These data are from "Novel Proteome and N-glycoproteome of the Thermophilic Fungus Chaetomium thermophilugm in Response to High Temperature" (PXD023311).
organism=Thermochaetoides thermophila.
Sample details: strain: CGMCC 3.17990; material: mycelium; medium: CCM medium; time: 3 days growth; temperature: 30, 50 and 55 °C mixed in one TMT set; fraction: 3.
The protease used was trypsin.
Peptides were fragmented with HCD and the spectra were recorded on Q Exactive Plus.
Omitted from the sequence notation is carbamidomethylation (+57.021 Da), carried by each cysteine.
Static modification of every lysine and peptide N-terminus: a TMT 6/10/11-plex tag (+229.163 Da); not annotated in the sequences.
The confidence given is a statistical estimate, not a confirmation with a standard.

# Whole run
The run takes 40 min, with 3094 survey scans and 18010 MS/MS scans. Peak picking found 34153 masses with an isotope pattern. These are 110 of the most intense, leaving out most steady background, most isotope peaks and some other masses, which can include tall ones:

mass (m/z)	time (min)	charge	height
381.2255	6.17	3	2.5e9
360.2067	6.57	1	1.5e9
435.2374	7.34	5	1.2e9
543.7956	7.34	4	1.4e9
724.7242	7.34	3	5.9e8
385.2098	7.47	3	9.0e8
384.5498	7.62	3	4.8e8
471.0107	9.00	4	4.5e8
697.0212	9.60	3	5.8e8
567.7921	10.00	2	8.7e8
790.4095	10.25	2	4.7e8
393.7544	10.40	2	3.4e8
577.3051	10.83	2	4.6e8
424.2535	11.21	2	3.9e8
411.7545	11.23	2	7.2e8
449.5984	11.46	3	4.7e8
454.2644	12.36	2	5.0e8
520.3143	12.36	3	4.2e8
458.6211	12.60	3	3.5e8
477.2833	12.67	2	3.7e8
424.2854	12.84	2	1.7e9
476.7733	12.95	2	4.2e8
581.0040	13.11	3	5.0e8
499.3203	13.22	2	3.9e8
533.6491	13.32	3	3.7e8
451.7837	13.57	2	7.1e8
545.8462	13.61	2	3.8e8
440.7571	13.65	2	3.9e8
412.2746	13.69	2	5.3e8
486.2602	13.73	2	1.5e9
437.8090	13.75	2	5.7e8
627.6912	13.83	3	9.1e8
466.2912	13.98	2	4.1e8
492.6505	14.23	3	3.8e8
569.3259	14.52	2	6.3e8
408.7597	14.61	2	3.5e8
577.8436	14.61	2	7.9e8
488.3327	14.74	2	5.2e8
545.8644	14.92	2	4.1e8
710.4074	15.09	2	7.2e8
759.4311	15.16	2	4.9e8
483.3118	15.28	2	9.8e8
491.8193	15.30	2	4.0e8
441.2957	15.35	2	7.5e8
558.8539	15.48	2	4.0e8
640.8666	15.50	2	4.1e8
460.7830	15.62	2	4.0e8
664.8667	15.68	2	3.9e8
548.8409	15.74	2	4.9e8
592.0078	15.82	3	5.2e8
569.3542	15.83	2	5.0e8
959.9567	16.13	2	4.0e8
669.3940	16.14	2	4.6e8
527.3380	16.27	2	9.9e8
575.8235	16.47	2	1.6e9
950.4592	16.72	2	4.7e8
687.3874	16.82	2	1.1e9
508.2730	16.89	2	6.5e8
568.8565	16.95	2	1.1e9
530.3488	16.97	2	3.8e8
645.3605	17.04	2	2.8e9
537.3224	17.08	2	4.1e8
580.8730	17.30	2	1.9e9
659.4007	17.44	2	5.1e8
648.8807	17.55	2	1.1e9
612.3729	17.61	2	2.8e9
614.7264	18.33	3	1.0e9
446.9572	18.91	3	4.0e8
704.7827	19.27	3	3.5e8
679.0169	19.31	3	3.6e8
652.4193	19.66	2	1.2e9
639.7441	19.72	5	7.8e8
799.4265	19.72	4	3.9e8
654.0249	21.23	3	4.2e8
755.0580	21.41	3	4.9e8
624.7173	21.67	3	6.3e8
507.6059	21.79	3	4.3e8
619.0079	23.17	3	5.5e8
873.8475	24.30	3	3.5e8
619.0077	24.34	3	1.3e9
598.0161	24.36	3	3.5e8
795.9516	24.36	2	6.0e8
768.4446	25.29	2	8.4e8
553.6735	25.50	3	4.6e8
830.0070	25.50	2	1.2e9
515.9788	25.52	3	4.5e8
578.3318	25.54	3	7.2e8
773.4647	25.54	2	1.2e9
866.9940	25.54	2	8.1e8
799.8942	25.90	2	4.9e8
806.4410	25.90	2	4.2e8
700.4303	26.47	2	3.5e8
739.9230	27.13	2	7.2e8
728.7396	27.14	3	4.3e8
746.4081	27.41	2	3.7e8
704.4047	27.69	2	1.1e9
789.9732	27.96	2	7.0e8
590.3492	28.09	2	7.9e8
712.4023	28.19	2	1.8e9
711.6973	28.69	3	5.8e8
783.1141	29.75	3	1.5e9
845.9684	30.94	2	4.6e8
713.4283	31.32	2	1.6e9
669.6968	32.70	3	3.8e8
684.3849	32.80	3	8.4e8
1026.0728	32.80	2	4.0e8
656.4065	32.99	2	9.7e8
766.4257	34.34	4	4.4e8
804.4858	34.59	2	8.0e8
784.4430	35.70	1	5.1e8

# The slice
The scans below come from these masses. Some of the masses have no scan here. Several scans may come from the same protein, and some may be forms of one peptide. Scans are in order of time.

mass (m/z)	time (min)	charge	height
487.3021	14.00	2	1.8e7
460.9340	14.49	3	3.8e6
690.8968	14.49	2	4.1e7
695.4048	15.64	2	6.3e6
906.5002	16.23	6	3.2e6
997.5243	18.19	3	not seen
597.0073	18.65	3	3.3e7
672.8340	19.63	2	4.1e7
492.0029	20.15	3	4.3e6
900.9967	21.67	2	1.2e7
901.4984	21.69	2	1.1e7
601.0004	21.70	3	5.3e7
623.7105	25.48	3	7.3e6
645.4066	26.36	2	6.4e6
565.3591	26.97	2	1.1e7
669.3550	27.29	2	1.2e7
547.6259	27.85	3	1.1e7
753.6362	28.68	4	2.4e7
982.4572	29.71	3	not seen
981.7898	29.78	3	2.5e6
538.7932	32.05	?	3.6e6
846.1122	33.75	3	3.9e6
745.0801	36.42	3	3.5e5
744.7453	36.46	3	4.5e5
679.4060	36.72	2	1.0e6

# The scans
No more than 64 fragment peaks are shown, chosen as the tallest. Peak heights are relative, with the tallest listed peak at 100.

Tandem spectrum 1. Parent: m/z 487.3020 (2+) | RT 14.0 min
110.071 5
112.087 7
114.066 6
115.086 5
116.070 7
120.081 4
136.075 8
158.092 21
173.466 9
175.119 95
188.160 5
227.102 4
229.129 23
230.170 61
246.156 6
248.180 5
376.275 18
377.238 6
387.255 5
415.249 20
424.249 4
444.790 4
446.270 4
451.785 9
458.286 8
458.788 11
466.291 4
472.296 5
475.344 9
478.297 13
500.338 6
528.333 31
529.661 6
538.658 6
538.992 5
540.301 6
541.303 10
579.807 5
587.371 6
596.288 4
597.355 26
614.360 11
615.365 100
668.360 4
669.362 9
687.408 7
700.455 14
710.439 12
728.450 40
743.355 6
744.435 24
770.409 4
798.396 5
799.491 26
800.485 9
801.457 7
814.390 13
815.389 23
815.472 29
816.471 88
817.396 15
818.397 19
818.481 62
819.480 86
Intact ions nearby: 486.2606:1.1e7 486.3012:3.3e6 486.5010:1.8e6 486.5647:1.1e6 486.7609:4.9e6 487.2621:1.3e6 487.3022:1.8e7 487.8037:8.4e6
Explained peaks: {"imm(R-NH3)": 112.09, "y1-NH3": 158.09, "y1": 175.12, "y2-NH3": 229.13, "tag ion": 230.17, "y2": 246.16, "a3": 387.26, "b3": 415.25, "y4": 446.27, "parent-H2O++": 478.30, "a4": 500.34, "b4": 528.33, "a5": 587.37, "b5-H2O": 597.36, "b5": 615.37, "y7": 687.41, "a6": 700.46, "b6-H2O": 710.44, "b6": 728.45, "b7": 799.49}
Call: GGALSIAR, almost certain

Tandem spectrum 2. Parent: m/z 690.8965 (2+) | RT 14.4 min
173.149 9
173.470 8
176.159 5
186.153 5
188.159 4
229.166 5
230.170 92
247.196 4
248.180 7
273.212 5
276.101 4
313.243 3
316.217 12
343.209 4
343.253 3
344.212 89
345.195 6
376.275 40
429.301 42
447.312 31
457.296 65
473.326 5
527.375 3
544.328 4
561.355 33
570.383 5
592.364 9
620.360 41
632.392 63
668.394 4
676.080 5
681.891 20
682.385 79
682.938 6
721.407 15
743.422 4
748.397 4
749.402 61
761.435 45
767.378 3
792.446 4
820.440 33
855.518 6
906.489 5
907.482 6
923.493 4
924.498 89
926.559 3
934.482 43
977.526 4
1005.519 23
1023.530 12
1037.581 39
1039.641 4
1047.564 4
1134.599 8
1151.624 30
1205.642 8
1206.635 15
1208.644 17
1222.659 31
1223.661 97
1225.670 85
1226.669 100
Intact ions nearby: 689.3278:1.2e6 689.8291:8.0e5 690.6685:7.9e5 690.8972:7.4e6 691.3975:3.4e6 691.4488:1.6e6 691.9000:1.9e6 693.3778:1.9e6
Explained peaks: {"tag ion": 230.17, "a1": 316.22, "b1": 344.21, "y1": 376.28, "a2": 429.30, "y2": 447.31, "b2": 457.30, "y3-NH3": 544.33, "y3": 561.36, "a3": 592.36, "b3": 620.36, "y4": 632.39, "parent-H2O++": 681.89, "parent-NH3++": 682.39, "a4": 721.41, "y5-H2O": 743.42, "b4": 749.40, "y5": 761.44, "a5": 792.45, "b5": 820.44, "y6-H2O": 906.49, "y6": 924.50, "b6": 934.48, "a7": 977.53, "b7": 1005.52, "y7": 1037.58}
Call: NIYEANAK, almost certain

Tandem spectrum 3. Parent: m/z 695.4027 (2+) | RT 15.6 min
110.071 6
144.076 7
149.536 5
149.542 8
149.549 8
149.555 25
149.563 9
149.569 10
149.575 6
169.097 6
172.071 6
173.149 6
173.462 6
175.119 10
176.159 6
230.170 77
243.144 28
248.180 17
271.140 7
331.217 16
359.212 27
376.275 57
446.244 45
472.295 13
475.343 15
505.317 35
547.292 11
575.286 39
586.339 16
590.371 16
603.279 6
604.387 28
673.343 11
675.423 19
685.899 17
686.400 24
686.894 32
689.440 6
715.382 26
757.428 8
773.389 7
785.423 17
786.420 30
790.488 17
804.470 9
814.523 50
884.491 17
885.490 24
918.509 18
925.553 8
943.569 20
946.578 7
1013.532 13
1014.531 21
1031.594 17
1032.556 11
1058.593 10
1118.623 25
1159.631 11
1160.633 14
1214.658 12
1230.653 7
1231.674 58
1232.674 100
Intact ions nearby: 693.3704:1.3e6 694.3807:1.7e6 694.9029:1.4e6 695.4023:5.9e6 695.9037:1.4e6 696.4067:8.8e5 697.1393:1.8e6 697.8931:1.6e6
Explained peaks: {"tag ion": 230.17, "a1": 331.22, "b1": 359.21, "y1": 376.28, "b2": 472.30, "y2": 505.32, "b3": 586.34, "y3": 604.39, "y4": 675.42, "parent-H2O++": 686.40, "parent-NH3++": 686.89, "b4": 715.38, "b5": 786.42, "y5": 804.47, "b6": 885.49, "y6": 918.51, "b7": 1014.53, "y7": 1031.59}
Call: ELNEAVEK, almost certain

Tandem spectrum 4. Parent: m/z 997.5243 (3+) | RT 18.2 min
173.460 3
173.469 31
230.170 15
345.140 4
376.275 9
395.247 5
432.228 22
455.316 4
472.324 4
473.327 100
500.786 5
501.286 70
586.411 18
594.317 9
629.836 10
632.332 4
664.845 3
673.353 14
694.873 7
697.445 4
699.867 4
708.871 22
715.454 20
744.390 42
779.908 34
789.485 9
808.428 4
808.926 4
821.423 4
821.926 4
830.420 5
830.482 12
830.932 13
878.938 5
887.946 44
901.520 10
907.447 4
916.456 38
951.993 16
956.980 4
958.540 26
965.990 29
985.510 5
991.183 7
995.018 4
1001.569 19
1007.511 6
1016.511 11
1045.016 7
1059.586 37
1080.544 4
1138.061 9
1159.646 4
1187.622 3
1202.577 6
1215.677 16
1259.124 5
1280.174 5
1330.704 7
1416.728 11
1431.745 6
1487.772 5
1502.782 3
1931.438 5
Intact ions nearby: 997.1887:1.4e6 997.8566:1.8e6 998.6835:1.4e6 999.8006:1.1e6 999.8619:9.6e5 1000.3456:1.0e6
Explained peaks: {"tag ion": 230.17, "GEAS internal": 345.14, "y1": 376.28, "b3++": 395.25, "b2": 432.23, "y2-H2O": 455.32, "y2": 473.33, "b5++": 501.29, "y3": 586.41, "b7++": 594.32, "b8++": 629.84, "b9-NH3++": 664.85, "b9++": 673.35, "y4-H2O": 697.45, "b10-H2O++": 699.87, "b10++": 708.87, "y4": 715.45, "b11++": 744.39, "b12++": 779.91, "b3": 789.49, "b13-H2O++": 821.42, "b13-NH3++": 821.93, "y5": 830.48, "b14-NH3++": 878.94, "y6": 901.52, "b15-NH3++": 907.45, "b16-NH3++": 956.98, "y7": 958.54, "y18++": 965.99, "y19-H2O++": 985.51, "parent-NH3+++": 991.18, "b5": 1001.57, "b17-NH3++": 1007.51, "y8": 1059.59, "b7": 1187.62, "y10": 1215.68, "b10": 1416.73, "b11": 1487.77}
Call: SDKPN(+0.98)GEASAAATNGVTGADELPK picked at isotope +2, highly likely

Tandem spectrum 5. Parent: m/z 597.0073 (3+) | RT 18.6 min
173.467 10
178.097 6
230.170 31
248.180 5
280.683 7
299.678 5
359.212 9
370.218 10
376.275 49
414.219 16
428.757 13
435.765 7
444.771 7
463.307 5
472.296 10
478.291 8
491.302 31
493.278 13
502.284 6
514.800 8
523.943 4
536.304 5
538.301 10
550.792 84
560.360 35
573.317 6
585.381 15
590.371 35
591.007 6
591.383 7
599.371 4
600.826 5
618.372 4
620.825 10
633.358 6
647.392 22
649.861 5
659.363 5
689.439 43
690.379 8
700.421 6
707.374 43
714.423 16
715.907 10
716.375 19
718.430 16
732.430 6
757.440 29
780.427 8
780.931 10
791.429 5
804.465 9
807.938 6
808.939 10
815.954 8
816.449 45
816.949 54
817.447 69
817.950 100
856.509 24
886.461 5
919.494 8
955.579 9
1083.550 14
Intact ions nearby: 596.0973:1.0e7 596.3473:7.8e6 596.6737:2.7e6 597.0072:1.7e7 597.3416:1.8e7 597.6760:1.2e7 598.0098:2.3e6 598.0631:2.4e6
Explained peaks: {"tag ion": 230.17, "b1": 359.21, "y1": 376.28, "b5++": 435.77, "b2": 472.30, "y2": 491.30, "b6++": 493.28, "y7++": 538.30, "b7++": 550.79, "b3": 585.38, "y3": 590.37, "parent-H2O+++": 591.01, "b9++": 649.86, "y9++": 659.36, "y4": 689.44, "b10++": 707.37, "b4": 714.42, "y10++": 715.91, "y5": 804.47, "y6": 919.49, "b7-NH3": 1083.55}
Call: ELLERDDVVDK, almost certain

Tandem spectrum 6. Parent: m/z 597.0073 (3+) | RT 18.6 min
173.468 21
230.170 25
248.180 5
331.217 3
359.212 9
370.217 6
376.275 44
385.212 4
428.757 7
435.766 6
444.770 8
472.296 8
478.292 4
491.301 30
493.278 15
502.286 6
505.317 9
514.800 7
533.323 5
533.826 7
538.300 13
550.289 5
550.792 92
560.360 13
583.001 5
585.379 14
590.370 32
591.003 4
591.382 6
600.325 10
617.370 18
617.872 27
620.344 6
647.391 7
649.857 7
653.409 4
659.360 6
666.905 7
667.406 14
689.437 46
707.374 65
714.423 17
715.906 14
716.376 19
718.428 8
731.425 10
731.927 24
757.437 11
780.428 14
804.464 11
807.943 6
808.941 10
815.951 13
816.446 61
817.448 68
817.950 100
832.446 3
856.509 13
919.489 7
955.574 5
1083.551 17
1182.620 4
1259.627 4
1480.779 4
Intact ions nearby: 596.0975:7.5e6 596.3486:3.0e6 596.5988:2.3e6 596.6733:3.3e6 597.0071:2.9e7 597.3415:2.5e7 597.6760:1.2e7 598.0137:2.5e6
The same precursor as scan 5 and at about the same time. Recurring here: scan 5's y2, y3, y4, y5, y6, y7++, y9++ and y10++.
Explained peaks: {"tag ion": 230.17, "a1": 331.22, "b1": 359.21, "y1": 376.28, "b5++": 435.77, "b2": 472.30, "y2": 491.30, "b6++": 493.28, "y7++": 538.30, "b7++": 550.79, "b3": 585.38, "y3": 590.37, "parent-H2O+++": 591.00, "b8++": 600.33, "b9++": 649.86, "y9++": 659.36, "y4": 689.44, "b10++": 707.37, "b4": 714.42, "y10++": 715.91, "y5": 804.46, "y6": 919.49, "b7-NH3": 1083.55, "b8-NH3": 1182.62}
Call: ELLERDDVVDK, almost certain

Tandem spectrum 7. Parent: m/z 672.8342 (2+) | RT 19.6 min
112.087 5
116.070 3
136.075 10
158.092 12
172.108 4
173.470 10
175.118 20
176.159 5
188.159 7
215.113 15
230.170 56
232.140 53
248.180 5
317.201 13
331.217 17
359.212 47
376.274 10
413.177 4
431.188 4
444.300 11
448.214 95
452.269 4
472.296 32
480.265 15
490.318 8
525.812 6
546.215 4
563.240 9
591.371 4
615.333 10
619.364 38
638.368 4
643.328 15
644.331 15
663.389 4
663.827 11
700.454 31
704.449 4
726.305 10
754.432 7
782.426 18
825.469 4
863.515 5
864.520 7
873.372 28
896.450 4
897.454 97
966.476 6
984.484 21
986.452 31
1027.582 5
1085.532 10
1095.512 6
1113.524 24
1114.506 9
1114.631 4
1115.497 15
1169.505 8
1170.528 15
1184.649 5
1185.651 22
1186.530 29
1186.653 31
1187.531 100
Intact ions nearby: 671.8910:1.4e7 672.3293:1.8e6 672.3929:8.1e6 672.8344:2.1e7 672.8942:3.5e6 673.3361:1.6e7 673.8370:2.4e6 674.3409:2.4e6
Explained peaks: {"imm(R-NH3)": 112.09, "imm(Y)": 136.08, "y1-NH3": 158.09, "y1": 175.12, "y2-NH3": 215.11, "tag ion": 230.17, "y2": 232.14, "a1": 331.22, "b1": 359.21, "y4-NH3": 431.19, "a2": 444.30, "y4": 448.21, "b2": 472.30, "y5-NH3": 546.22, "y5": 563.24, "a3": 591.37, "b3": 619.36, "parent-H2O++": 663.83, "y6": 726.31, "a4": 754.43, "b4": 782.43, "y7": 873.37, "b5": 897.45, "b6-H2O": 966.48, "b6": 984.48, "y8": 986.45, "a7": 1085.53, "b7-H2O": 1095.51, "b7": 1113.52}
Call: EIFYDSEGR, almost certain

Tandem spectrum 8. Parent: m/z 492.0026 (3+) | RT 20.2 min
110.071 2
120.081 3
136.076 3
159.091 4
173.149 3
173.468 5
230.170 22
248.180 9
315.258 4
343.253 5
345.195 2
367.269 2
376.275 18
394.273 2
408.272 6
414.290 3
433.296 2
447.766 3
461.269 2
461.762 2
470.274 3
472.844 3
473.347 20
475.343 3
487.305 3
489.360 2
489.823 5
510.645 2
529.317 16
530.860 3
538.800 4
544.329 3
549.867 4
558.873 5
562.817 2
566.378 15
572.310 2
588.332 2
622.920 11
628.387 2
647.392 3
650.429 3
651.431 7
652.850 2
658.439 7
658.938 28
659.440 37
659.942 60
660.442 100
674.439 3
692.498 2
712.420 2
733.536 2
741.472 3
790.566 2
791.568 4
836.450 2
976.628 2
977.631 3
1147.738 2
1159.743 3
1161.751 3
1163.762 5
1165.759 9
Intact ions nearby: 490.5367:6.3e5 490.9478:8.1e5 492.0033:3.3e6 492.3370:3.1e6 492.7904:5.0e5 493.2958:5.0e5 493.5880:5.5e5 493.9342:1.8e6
Explained peaks: {"tag ion": 230.17, "a1": 315.26, "b1": 343.25, "y2++": 367.27, "y1": 376.28, "b2": 414.29, "y4++": 473.35, "b3": 529.32, "y5++": 530.86, "b6++": 549.87, "y6++": 566.38, "b4": 628.39, "y2": 733.54, "b5": 741.47}
Call: LADVIKK, almost certain

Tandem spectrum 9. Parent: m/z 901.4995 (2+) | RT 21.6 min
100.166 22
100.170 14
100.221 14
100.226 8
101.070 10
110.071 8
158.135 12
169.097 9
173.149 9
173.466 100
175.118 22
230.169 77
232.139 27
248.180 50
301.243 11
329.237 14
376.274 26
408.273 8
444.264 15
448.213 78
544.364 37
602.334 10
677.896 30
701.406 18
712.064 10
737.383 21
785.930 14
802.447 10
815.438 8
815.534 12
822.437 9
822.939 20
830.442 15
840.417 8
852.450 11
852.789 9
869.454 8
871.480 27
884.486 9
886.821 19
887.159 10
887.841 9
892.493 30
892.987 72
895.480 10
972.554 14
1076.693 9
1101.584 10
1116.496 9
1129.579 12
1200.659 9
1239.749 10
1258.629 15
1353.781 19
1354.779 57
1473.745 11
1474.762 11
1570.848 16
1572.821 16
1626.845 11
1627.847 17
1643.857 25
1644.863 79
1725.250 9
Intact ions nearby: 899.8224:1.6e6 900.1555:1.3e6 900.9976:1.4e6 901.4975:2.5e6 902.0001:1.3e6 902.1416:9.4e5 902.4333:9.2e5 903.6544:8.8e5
Explained peaks: {"y1": 175.12, "tag ion": 230.17, "y2": 232.14, "a1": 301.24, "b1": 329.24, "y4": 448.21, "b3": 815.53, "b7": 1353.78, "b7 M+1": 1354.78}
Call: VKEIFYDSEGR picked at isotope +1, almost certain

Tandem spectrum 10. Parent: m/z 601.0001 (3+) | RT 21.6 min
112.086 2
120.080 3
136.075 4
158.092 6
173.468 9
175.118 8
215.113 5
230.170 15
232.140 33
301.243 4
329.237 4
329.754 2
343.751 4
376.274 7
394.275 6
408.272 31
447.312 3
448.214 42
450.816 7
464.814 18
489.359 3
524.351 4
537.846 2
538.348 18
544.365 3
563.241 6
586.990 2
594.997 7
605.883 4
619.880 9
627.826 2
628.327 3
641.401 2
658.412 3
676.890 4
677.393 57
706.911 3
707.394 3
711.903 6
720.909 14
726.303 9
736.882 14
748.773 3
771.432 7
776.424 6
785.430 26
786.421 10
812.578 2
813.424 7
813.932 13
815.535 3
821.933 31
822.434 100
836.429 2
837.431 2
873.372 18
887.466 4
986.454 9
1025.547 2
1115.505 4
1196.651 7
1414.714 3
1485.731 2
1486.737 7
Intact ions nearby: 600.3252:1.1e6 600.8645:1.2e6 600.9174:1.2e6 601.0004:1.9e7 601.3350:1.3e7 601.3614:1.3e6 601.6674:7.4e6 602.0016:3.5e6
Compared with scan 7, the neutral mass is about 456.32 Da heavier. Recurring here: that scan's y1, y2, y4, y5, y6, y7 and y8. Moved by the same mass: scan 7's b1 to 815.54 (b3 here).
Explained peaks: {"imm(R-NH3)": 112.09, "imm(F)": 120.08, "imm(Y)": 136.08, "y1-NH3": 158.09, "y1": 175.12, "y2-NH3": 215.11, "tag ion": 230.17, "y2": 232.14, "a1": 301.24, "b1": 329.24, "b2++": 343.75, "b3++": 408.27, "y4": 448.21, "b4++": 464.81, "b5++": 538.35, "y5": 563.24, "parent-H2O+++": 595.00, "b6++": 619.88, "b7++": 677.39, "b8-H2O++": 711.90, "b8++": 720.91, "y6": 726.30, "y10++": 736.88, "b9-H2O++": 776.42, "b9++": 785.43, "b3": 815.54, "y7": 873.37, "y8": 986.45, "y9": 1115.51}
Call: VKEIFYDSEGR, almost certain

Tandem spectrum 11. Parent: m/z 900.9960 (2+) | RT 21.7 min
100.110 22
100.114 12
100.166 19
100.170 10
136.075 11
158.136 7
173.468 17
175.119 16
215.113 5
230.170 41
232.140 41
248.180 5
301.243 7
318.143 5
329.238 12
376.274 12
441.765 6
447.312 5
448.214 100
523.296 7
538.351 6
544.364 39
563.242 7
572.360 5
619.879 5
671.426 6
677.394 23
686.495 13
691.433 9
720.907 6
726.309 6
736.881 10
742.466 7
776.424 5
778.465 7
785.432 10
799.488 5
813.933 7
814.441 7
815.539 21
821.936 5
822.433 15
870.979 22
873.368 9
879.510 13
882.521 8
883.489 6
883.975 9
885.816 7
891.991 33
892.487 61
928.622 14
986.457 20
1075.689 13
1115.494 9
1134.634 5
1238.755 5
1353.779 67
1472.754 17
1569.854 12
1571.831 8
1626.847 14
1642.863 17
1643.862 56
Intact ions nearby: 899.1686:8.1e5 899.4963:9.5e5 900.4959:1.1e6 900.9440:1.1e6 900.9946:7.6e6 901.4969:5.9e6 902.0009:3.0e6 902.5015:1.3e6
The same neutral mass as scan 10, in a different charge state and at about the same time. The peaks in common include scan 10's y2, y4, y5, y6, y7, y8, y9 and y10++.
Explained peaks: {"imm(Y)": 136.08, "y1": 175.12, "y2-NH3": 215.11, "tag ion": 230.17, "y2": 232.14, "a1": 301.24, "b1": 329.24, "y4": 448.21, "b5++": 538.35, "y5": 563.24, "b6++": 619.88, "b7++": 677.39, "b2": 686.50, "b8++": 720.91, "y6": 726.31, "y10++": 736.88, "b9-H2O++": 776.42, "b9++": 785.43, "b10++": 813.93, "b10++ M+1": 814.44, "b3": 815.54, "y7": 873.37, "parent-H2O++": 891.99, "parent-NH3++": 892.49, "b4": 928.62, "y8": 986.46, "b5": 1075.69, "y9": 1115.49, "b6": 1238.76, "b7": 1353.78, "y10": 1472.75, "b9": 1569.85}
Call: VKEIFYDSEGR, almost certain

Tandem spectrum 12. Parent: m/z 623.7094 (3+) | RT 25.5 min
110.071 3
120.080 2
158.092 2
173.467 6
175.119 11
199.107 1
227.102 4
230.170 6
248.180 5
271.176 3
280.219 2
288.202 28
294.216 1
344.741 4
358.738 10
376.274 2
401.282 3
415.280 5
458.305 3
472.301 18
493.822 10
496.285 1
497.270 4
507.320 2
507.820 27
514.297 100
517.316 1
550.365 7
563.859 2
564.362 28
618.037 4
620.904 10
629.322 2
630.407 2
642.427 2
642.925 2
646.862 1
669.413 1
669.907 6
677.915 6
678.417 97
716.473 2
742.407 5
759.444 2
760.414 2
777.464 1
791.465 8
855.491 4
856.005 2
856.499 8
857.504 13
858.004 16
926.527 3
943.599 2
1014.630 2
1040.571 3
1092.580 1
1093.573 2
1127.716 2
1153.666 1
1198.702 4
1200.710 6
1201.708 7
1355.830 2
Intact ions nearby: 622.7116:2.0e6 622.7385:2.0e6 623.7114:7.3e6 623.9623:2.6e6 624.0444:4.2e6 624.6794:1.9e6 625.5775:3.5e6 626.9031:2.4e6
Explained peaks: {"y1-NH3": 158.09, "y1": 175.12, "PE-CO internal": 199.11, "PE internal": 227.10, "tag ion": 230.17, "y2-NH3": 271.18, "y2": 288.20, "b1++": 294.22, "b2++": 358.74, "b3++": 415.28, "b4++": 472.30, "y4-H2O": 496.29, "y4-NH3": 497.27, "b5++": 507.82, "y4": 514.30, "b6++": 564.36, "parent-NH3+++": 618.04, "b7++": 620.90, "y5": 629.32, "b8-H2O++": 669.41, "b8-NH3++": 669.91, "b8++": 678.42, "b2": 716.47, "y6": 742.41, "b10++": 791.47, "y7": 855.49, "y8": 926.53, "b4": 943.60, "b5": 1014.63, "y9": 1040.57, "b6": 1127.72, "b8": 1355.83}
Call: KELNALIDPELR, almost certain

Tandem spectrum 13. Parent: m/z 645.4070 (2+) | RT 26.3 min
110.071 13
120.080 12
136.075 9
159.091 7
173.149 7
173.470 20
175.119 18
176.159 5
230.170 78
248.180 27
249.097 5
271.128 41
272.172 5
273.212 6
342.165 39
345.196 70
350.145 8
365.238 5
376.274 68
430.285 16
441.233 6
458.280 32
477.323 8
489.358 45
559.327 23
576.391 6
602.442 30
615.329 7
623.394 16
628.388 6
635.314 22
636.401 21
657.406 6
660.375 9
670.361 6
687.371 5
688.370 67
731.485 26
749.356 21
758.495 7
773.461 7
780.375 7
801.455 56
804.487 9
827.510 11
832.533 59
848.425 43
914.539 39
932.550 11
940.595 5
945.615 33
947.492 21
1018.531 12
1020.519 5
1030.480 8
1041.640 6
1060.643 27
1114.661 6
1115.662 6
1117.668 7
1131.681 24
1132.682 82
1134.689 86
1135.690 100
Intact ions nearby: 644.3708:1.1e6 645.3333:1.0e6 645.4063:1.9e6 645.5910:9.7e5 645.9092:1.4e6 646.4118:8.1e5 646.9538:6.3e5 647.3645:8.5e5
Explained peaks: {"tag ion": 230.17, "b1": 345.20, "y1": 376.27, "a2": 430.29, "b2": 458.28, "y2": 489.36, "b3": 559.33, "y3": 602.44, "parent-H2O++": 636.40, "a4": 660.38, "b4-H2O": 670.36, "b4": 688.37, "y4": 731.49, "a5": 773.46, "b5": 801.46, "y5": 832.53, "b6": 914.54, "y6": 945.62}
Call: DITEILK, almost certain

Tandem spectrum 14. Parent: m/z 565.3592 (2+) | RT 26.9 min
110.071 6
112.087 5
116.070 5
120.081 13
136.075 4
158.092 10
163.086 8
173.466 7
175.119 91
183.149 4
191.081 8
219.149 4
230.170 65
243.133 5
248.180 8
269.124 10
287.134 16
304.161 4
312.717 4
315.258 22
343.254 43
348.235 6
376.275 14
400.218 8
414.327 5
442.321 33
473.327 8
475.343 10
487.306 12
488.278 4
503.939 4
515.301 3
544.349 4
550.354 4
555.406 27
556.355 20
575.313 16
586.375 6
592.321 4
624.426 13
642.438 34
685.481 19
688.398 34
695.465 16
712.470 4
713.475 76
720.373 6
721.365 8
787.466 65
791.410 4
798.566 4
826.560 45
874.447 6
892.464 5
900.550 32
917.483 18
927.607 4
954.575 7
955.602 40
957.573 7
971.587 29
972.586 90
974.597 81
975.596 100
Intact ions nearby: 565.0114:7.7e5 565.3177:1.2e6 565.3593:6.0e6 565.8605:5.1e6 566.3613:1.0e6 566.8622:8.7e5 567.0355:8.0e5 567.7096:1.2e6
Explained peaks: {"imm(R-NH3)": 112.09, "y1-NH3": 158.09, "y1": 175.12, "tag ion": 230.17, "LE internal": 243.13, "y2-NH3": 287.13, "y2": 304.16, "a1": 315.26, "b1": 343.25, "y3-NH3": 400.22, "a2": 414.33, "b2": 442.32, "y4": 488.28, "b3": 555.41, "parent-H2O++": 556.36, "y5": 575.31, "b4-H2O": 624.43, "b4": 642.44, "a5": 685.48, "y6": 688.40, "b5-H2O": 695.47, "b5": 713.48, "y7": 787.47, "a6": 798.57, "b6": 826.56, "a7": 927.61, "b7": 955.60}
Call: LVLSALER, almost certain

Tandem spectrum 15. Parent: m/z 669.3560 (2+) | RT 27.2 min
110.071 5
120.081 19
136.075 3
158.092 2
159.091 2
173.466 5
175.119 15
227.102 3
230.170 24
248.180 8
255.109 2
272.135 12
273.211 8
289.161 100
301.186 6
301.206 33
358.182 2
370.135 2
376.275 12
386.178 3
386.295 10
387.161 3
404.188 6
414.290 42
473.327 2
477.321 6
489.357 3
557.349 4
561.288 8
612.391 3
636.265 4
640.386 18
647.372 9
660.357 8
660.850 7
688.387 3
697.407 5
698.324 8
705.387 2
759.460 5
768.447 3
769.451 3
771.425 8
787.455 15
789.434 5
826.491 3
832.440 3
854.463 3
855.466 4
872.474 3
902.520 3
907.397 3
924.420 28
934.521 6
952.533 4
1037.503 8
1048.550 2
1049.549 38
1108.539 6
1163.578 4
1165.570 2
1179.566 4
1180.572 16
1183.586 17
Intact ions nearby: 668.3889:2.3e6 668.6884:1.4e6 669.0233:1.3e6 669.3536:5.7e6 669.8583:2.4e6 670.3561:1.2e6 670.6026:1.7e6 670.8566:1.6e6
Explained peaks: {"imm(F)": 120.08, "y1-NH3": 158.09, "y1": 175.12, "PE internal": 227.10, "tag ion": 230.17, "y2-NH3": 272.14, "a1": 273.21, "y2": 289.16, "b1": 301.21, "y3-H2O": 386.18, "a2": 386.30, "y3-NH3": 387.16, "y3": 404.19, "b2": 414.29, "a4": 612.39, "PEFFN(+0.98) internal": 636.27, "b4": 640.39, "y5": 698.32, "a5": 759.46, "b5": 787.46, "y7-NH3": 907.40, "y7": 924.42, "b6": 934.52, "y8": 1037.50, "b7": 1049.55}
Call: ALPEFFN(+0.98)NR, almost certain

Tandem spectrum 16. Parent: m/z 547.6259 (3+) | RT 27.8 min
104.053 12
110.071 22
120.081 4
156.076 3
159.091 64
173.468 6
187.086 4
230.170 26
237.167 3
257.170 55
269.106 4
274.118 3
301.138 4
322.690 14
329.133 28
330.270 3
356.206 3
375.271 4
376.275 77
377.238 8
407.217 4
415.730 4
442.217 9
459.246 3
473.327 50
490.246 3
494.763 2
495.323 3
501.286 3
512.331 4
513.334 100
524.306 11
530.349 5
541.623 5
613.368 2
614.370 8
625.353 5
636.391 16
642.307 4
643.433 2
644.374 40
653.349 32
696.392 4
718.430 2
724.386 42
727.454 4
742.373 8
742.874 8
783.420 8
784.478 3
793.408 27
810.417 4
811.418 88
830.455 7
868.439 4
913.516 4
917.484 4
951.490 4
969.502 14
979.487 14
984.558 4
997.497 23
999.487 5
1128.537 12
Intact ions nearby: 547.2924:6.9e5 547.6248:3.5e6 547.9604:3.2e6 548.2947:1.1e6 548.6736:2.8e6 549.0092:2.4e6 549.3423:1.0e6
Explained peaks: {"imm(M)": 104.05, "imm(H)": 110.07, "imm(F)": 120.08, "imm(W)": 159.09, "tag ion": 230.17, "y2++": 257.17, "MH internal": 269.11, "SW internal": 274.12, "y3++": 322.69, "y1": 376.28, "b1": 377.24, "y4-NH3++": 407.22, "y4++": 415.73, "y5++": 459.25, "y6++": 494.76, "y2-H2O": 495.32, "y2": 513.33, "b2": 524.31, "parent-H2O+++": 541.62, "a3": 625.35, "y3": 644.37, "b3": 653.35, "a4": 696.39, "b4": 724.39, "a5": 783.42, "b5-H2O": 793.41, "b5": 811.42, "y4": 830.46, "y5": 917.48, "a6": 969.50, "b6-H2O": 979.49, "b6": 997.50, "b7": 1128.54}
Call: FFEASWMHK, almost certain

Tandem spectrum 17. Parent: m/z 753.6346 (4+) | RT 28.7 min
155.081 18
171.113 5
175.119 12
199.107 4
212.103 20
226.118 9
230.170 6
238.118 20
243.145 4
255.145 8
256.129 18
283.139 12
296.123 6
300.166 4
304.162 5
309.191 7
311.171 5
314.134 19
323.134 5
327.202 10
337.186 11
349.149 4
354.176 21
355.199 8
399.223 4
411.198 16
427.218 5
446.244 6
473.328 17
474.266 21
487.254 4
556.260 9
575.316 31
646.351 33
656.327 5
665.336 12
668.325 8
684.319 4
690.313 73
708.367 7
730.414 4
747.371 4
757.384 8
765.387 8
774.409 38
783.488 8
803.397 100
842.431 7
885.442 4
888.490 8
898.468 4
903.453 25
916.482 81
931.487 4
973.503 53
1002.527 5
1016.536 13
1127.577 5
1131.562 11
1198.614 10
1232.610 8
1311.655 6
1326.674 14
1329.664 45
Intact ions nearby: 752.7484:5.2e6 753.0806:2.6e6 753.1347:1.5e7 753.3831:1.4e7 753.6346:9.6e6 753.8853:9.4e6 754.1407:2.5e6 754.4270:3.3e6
Explained peaks: no assignments
Call: no reliable match

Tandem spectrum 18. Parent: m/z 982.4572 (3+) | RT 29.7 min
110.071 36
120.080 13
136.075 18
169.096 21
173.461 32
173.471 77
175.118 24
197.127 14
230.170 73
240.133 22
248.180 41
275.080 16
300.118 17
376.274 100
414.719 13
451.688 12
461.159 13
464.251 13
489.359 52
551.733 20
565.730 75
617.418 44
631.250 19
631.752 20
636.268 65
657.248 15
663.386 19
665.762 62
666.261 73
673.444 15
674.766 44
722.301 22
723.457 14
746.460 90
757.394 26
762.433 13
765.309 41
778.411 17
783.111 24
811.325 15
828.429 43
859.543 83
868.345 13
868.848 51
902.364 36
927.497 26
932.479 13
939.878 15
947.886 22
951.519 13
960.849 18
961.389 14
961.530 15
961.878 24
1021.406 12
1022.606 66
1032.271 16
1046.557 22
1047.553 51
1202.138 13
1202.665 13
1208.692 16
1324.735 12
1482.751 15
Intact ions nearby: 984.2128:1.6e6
Explained peaks: {"imm(H)": 110.07, "imm(Y)": 136.08, "tag ion": 230.17, "CN internal": 275.08, "y1": 376.27, "b5++": 451.69, "CNW internal": 461.16, "y2": 489.36, "b8++": 565.73, "y3": 617.42, "b9++": 631.25, "b9++ M+1": 631.75, "b3": 636.27, "b10-H2O++": 665.76, "b10-H2O++ M+1": 666.26, "b10++": 674.77, "b11-H2O++": 722.30, "y4": 746.46, "b4": 765.31, "b12++": 811.33, "y5": 859.54, "b13++": 868.35, "b13++ M+1": 868.85, "b5": 902.36, "b14++": 961.39, "y6": 1022.61, "y7": 1208.69, "y9": 1482.75}
Call: CMDEHGGNMSICNWYLEQLK picked at isotope +2, highly likely

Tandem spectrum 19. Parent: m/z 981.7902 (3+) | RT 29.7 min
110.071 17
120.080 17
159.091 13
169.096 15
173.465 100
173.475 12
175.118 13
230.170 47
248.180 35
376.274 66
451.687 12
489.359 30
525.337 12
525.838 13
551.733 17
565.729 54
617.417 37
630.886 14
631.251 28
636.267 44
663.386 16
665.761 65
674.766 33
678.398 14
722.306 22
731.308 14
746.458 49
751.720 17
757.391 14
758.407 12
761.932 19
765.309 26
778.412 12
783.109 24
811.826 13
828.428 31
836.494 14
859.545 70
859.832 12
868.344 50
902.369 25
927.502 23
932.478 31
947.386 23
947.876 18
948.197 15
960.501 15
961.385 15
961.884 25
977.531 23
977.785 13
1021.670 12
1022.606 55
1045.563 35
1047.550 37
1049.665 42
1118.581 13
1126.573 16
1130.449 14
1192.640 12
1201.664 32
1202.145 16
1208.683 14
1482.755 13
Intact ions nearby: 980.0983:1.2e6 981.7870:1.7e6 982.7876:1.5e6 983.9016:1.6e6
Explained peaks: {"imm(H)": 110.07, "imm(W)": 159.09, "tag ion": 230.17, "y1": 376.27, "b5++": 451.69, "y2": 489.36, "b8++": 565.73, "y3": 617.42, "b9++": 631.25, "b3": 636.27, "b10-H2O++": 665.76, "b10++": 674.77, "b11-H2O++": 722.31, "b11++": 731.31, "y4": 746.46, "b4": 765.31, "y5": 859.55, "b13-NH3++": 859.83, "b13++": 868.34, "b5": 902.37, "b14++": 961.39, "b14++ M+1": 961.88, "y6": 1022.61, "b8": 1130.45, "y7": 1208.68, "y9": 1482.76}
Call: CMDEHGGNMSICNWYLEQLK, almost certain

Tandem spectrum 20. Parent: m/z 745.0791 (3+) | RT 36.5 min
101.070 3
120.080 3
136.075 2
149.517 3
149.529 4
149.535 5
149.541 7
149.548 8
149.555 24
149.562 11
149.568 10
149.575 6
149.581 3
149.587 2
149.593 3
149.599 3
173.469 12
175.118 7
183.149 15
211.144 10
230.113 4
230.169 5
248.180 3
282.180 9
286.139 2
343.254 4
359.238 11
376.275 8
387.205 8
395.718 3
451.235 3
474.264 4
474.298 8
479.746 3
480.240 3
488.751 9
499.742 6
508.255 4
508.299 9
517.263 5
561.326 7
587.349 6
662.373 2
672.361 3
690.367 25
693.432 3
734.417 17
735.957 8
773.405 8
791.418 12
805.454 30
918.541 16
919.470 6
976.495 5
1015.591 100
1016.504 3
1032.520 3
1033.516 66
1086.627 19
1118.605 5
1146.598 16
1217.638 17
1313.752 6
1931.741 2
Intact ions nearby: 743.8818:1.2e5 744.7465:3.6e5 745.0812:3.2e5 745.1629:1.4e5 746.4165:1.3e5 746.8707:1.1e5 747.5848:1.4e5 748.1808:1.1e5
Explained peaks: {"imm(Q)": 101.07, "imm(F)": 120.08, "y1": 175.12, "PL-CO internal": 183.15, "PL internal": 211.14, "TQ internal": 230.11, "tag ion": 230.17, "LAP internal": 282.18, "b1": 343.25, "y3": 359.24, "y4": 474.26, "b2": 474.30, "y9++": 508.30, "b3": 561.33, "y5": 587.35, "a4": 662.37, "b4-H2O": 672.36, "b4": 690.37, "y6": 734.42, "b5-H2O": 773.41, "b5": 791.42, "y7": 805.45, "y8": 918.54, "b6": 919.47, "b7": 976.50, "y9": 1015.59, "b8": 1033.52, "y10": 1086.63, "a9": 1118.61, "b9": 1146.60, "b10": 1217.64, "y13": 1313.75}
Call: LMSETQGGLAPLAFLN(+0.98)ALR picked at isotope +1, highly likely

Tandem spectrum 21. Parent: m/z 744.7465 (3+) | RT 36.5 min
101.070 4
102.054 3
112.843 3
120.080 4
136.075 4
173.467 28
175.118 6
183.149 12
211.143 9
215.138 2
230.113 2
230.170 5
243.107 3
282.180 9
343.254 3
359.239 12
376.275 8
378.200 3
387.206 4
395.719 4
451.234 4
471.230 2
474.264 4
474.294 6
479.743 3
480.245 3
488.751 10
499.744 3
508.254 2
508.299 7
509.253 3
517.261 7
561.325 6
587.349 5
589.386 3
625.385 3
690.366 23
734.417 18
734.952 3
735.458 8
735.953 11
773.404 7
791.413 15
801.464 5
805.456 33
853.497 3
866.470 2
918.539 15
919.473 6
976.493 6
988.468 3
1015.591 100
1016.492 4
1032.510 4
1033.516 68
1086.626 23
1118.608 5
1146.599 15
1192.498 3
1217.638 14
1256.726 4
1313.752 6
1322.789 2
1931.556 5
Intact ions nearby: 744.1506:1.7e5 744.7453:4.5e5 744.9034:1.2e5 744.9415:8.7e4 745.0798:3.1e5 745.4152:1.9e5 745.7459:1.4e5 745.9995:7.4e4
Explained peaks: {"imm(Q)": 101.07, "imm(E)": 102.05, "imm(F)": 120.08, "y1": 175.12, "PL-CO internal": 183.15, "PL internal": 211.14, "TQ internal": 230.11, "tag ion": 230.17, "QGG internal": 243.11, "LAP internal": 282.18, "b1": 343.25, "y3": 359.24, "y4": 474.26, "b2": 474.29, "y9++": 508.30, "b3": 561.33, "y5": 587.35, "b4": 690.37, "y6": 734.42, "b5-H2O": 773.40, "b5": 791.41, "y7": 805.46, "y8": 918.54, "b6": 919.47, "b7": 976.49, "y9": 1015.59, "b8-NH3": 1016.49, "b8": 1033.52, "y10": 1086.63, "a9": 1118.61, "b9": 1146.60, "b10": 1217.64, "y12": 1256.73, "y13": 1313.75}
Call: LMSETQGGLAPLAFLN(+0.98)ALR, almost certain

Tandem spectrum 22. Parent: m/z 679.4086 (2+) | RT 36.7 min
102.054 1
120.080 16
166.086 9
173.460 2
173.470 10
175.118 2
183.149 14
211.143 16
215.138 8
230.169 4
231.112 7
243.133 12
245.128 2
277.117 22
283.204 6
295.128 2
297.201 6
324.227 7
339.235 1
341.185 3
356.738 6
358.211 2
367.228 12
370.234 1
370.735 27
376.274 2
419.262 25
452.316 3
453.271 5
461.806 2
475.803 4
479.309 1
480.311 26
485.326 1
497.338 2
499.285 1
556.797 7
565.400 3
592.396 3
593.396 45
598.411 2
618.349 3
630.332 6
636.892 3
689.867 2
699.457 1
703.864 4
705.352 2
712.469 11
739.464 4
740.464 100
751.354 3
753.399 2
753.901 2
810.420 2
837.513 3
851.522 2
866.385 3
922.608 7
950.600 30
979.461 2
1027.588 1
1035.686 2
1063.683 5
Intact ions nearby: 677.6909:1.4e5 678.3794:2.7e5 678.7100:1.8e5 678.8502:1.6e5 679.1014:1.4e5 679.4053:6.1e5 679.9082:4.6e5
Explained peaks: {"imm(E)": 102.05, "imm(F)": 120.08, "y1": 166.09, "PL-CO internal": 183.15, "PL internal": 211.14, "LE-CO internal": 215.14, "tag ion": 230.17, "LE internal": 243.13, "FP internal": 245.13, "y2-H2O": 277.12, "y2": 295.13, "PLL internal": 324.23, "a1": 339.24, "LFP internal": 358.21, "b1": 367.23, "b4++": 370.74, "b5++": 419.26, "a2": 452.32, "PLLE internal": 453.27, "b6++": 475.80, "b2": 480.31, "a3": 565.40, "b3": 593.40, "y5": 618.35, "a4": 712.47, "b4": 740.46, "b5": 837.51, "a6": 922.61, "b6": 950.60, "a7": 1035.69, "b7": 1063.68}
Call: HLLFPLLEF, almost certain

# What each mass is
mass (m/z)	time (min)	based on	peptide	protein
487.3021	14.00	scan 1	GGALSIAR	protein-ribulosamine 3-kinase (G0RYQ2)
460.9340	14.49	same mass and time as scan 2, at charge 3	NIYEANAK	Uncharacterized protein (G0S647)
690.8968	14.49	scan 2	NIYEANAK	Uncharacterized protein (G0S647)
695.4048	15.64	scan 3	ELNEAVEK	protein-ribulosamine 3-kinase (G0RYQ2)
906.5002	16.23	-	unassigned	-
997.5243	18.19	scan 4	SDKPN(+0.98)GEASAAATNGVTGADELPK picked at isotope +2	Uncharacterized protein (G0S647)
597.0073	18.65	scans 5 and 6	ELLERDDVVDK	INT6
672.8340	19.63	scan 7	EIFYDSEGR	Xylosidase-like protein (G0S0W1)
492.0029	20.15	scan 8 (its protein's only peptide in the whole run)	LADVIKK	Uncharacterized protein (G0SAW6) (rests on one peptide)
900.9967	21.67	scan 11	VKEIFYDSEGR	Xylosidase-like protein (G0S0W1)
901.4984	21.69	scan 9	VKEIFYDSEGR picked at isotope +1	Xylosidase-like protein (G0S0W1)
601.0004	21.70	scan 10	VKEIFYDSEGR	Xylosidase-like protein (G0S0W1)
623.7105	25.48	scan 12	KELNALIDPELR	Ubiquitin carboxyl-terminal hydrolase (G0S0X7)
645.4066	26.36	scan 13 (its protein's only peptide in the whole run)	DITEILK	Ceramide very long chain fatty acid hydroxylase (G0RYJ8) (rests on one peptide)
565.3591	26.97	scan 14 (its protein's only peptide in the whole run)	LVLSALER	Protein YOP1 (G0S961) (rests on one peptide)
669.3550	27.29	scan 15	ALPEFFN(+0.98)NR	Uncharacterized protein (G0S647)
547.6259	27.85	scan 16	FFEASWMHK	Xylosidase-like protein (G0S0W1)
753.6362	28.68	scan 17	unassigned	-
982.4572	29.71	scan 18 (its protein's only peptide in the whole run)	CMDEHGGNMSICNWYLEQLK picked at isotope +2	CHCH domain-containing protein (G0S1C3) (rests on one peptide)
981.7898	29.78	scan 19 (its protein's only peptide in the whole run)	CMDEHGGNMSICNWYLEQLK	CHCH domain-containing protein (G0S1C3) (rests on one peptide)
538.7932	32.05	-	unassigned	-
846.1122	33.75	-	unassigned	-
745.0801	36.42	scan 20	LMSETQGGLAPLAFLN(+0.98)ALR picked at isotope +1	Ubiquitin carboxyl-terminal hydrolase (G0S0X7)
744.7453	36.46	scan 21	LMSETQGGLAPLAFLN(+0.98)ALR	Ubiquitin carboxyl-terminal hydrolase (G0S0X7)
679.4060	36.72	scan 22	HLLFPLLEF	INT6

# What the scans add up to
- Scans 1 and 3: 2 peptides of protein-ribulosamine 3-kinase (CTHT_0007490, G0RYQ2, Chaetomium thermophilum). These scans cover residues 171-178 and 294-301 of its 318 residues.
- Scans 2, 4 and 15: 3 peptides of Uncharacterized protein (CTHT_0034160, G0S647, Chaetomium thermophilum). These scans cover residues 138-146, 275-282 and 289-312 of its 686 residues.
- Scans 5, 6 and 22: 2 peptides of Eukaryotic translation initiation factor 3 subunit E (INT6, G0S383, Chaetomium thermophilum). These scans cover residues 28-36 and 115-125 of its 446 residues.
- Scans 7, 9, 10, 11 and 16: 3 peptides of Xylosidase-like protein (CTHT_0011440, G0S0W1, Chaetomium thermophilum). These scans cover residues 226-234 and 310-320 of its 327 residues.
- Scans 12, 20 and 21: 2 peptides of Ubiquitin carboxyl-terminal hydrolase (CTHT_0011600, G0S0X7, Chaetomium thermophilum). These scans cover residues 163-181 and 440-451 of its 549 residues.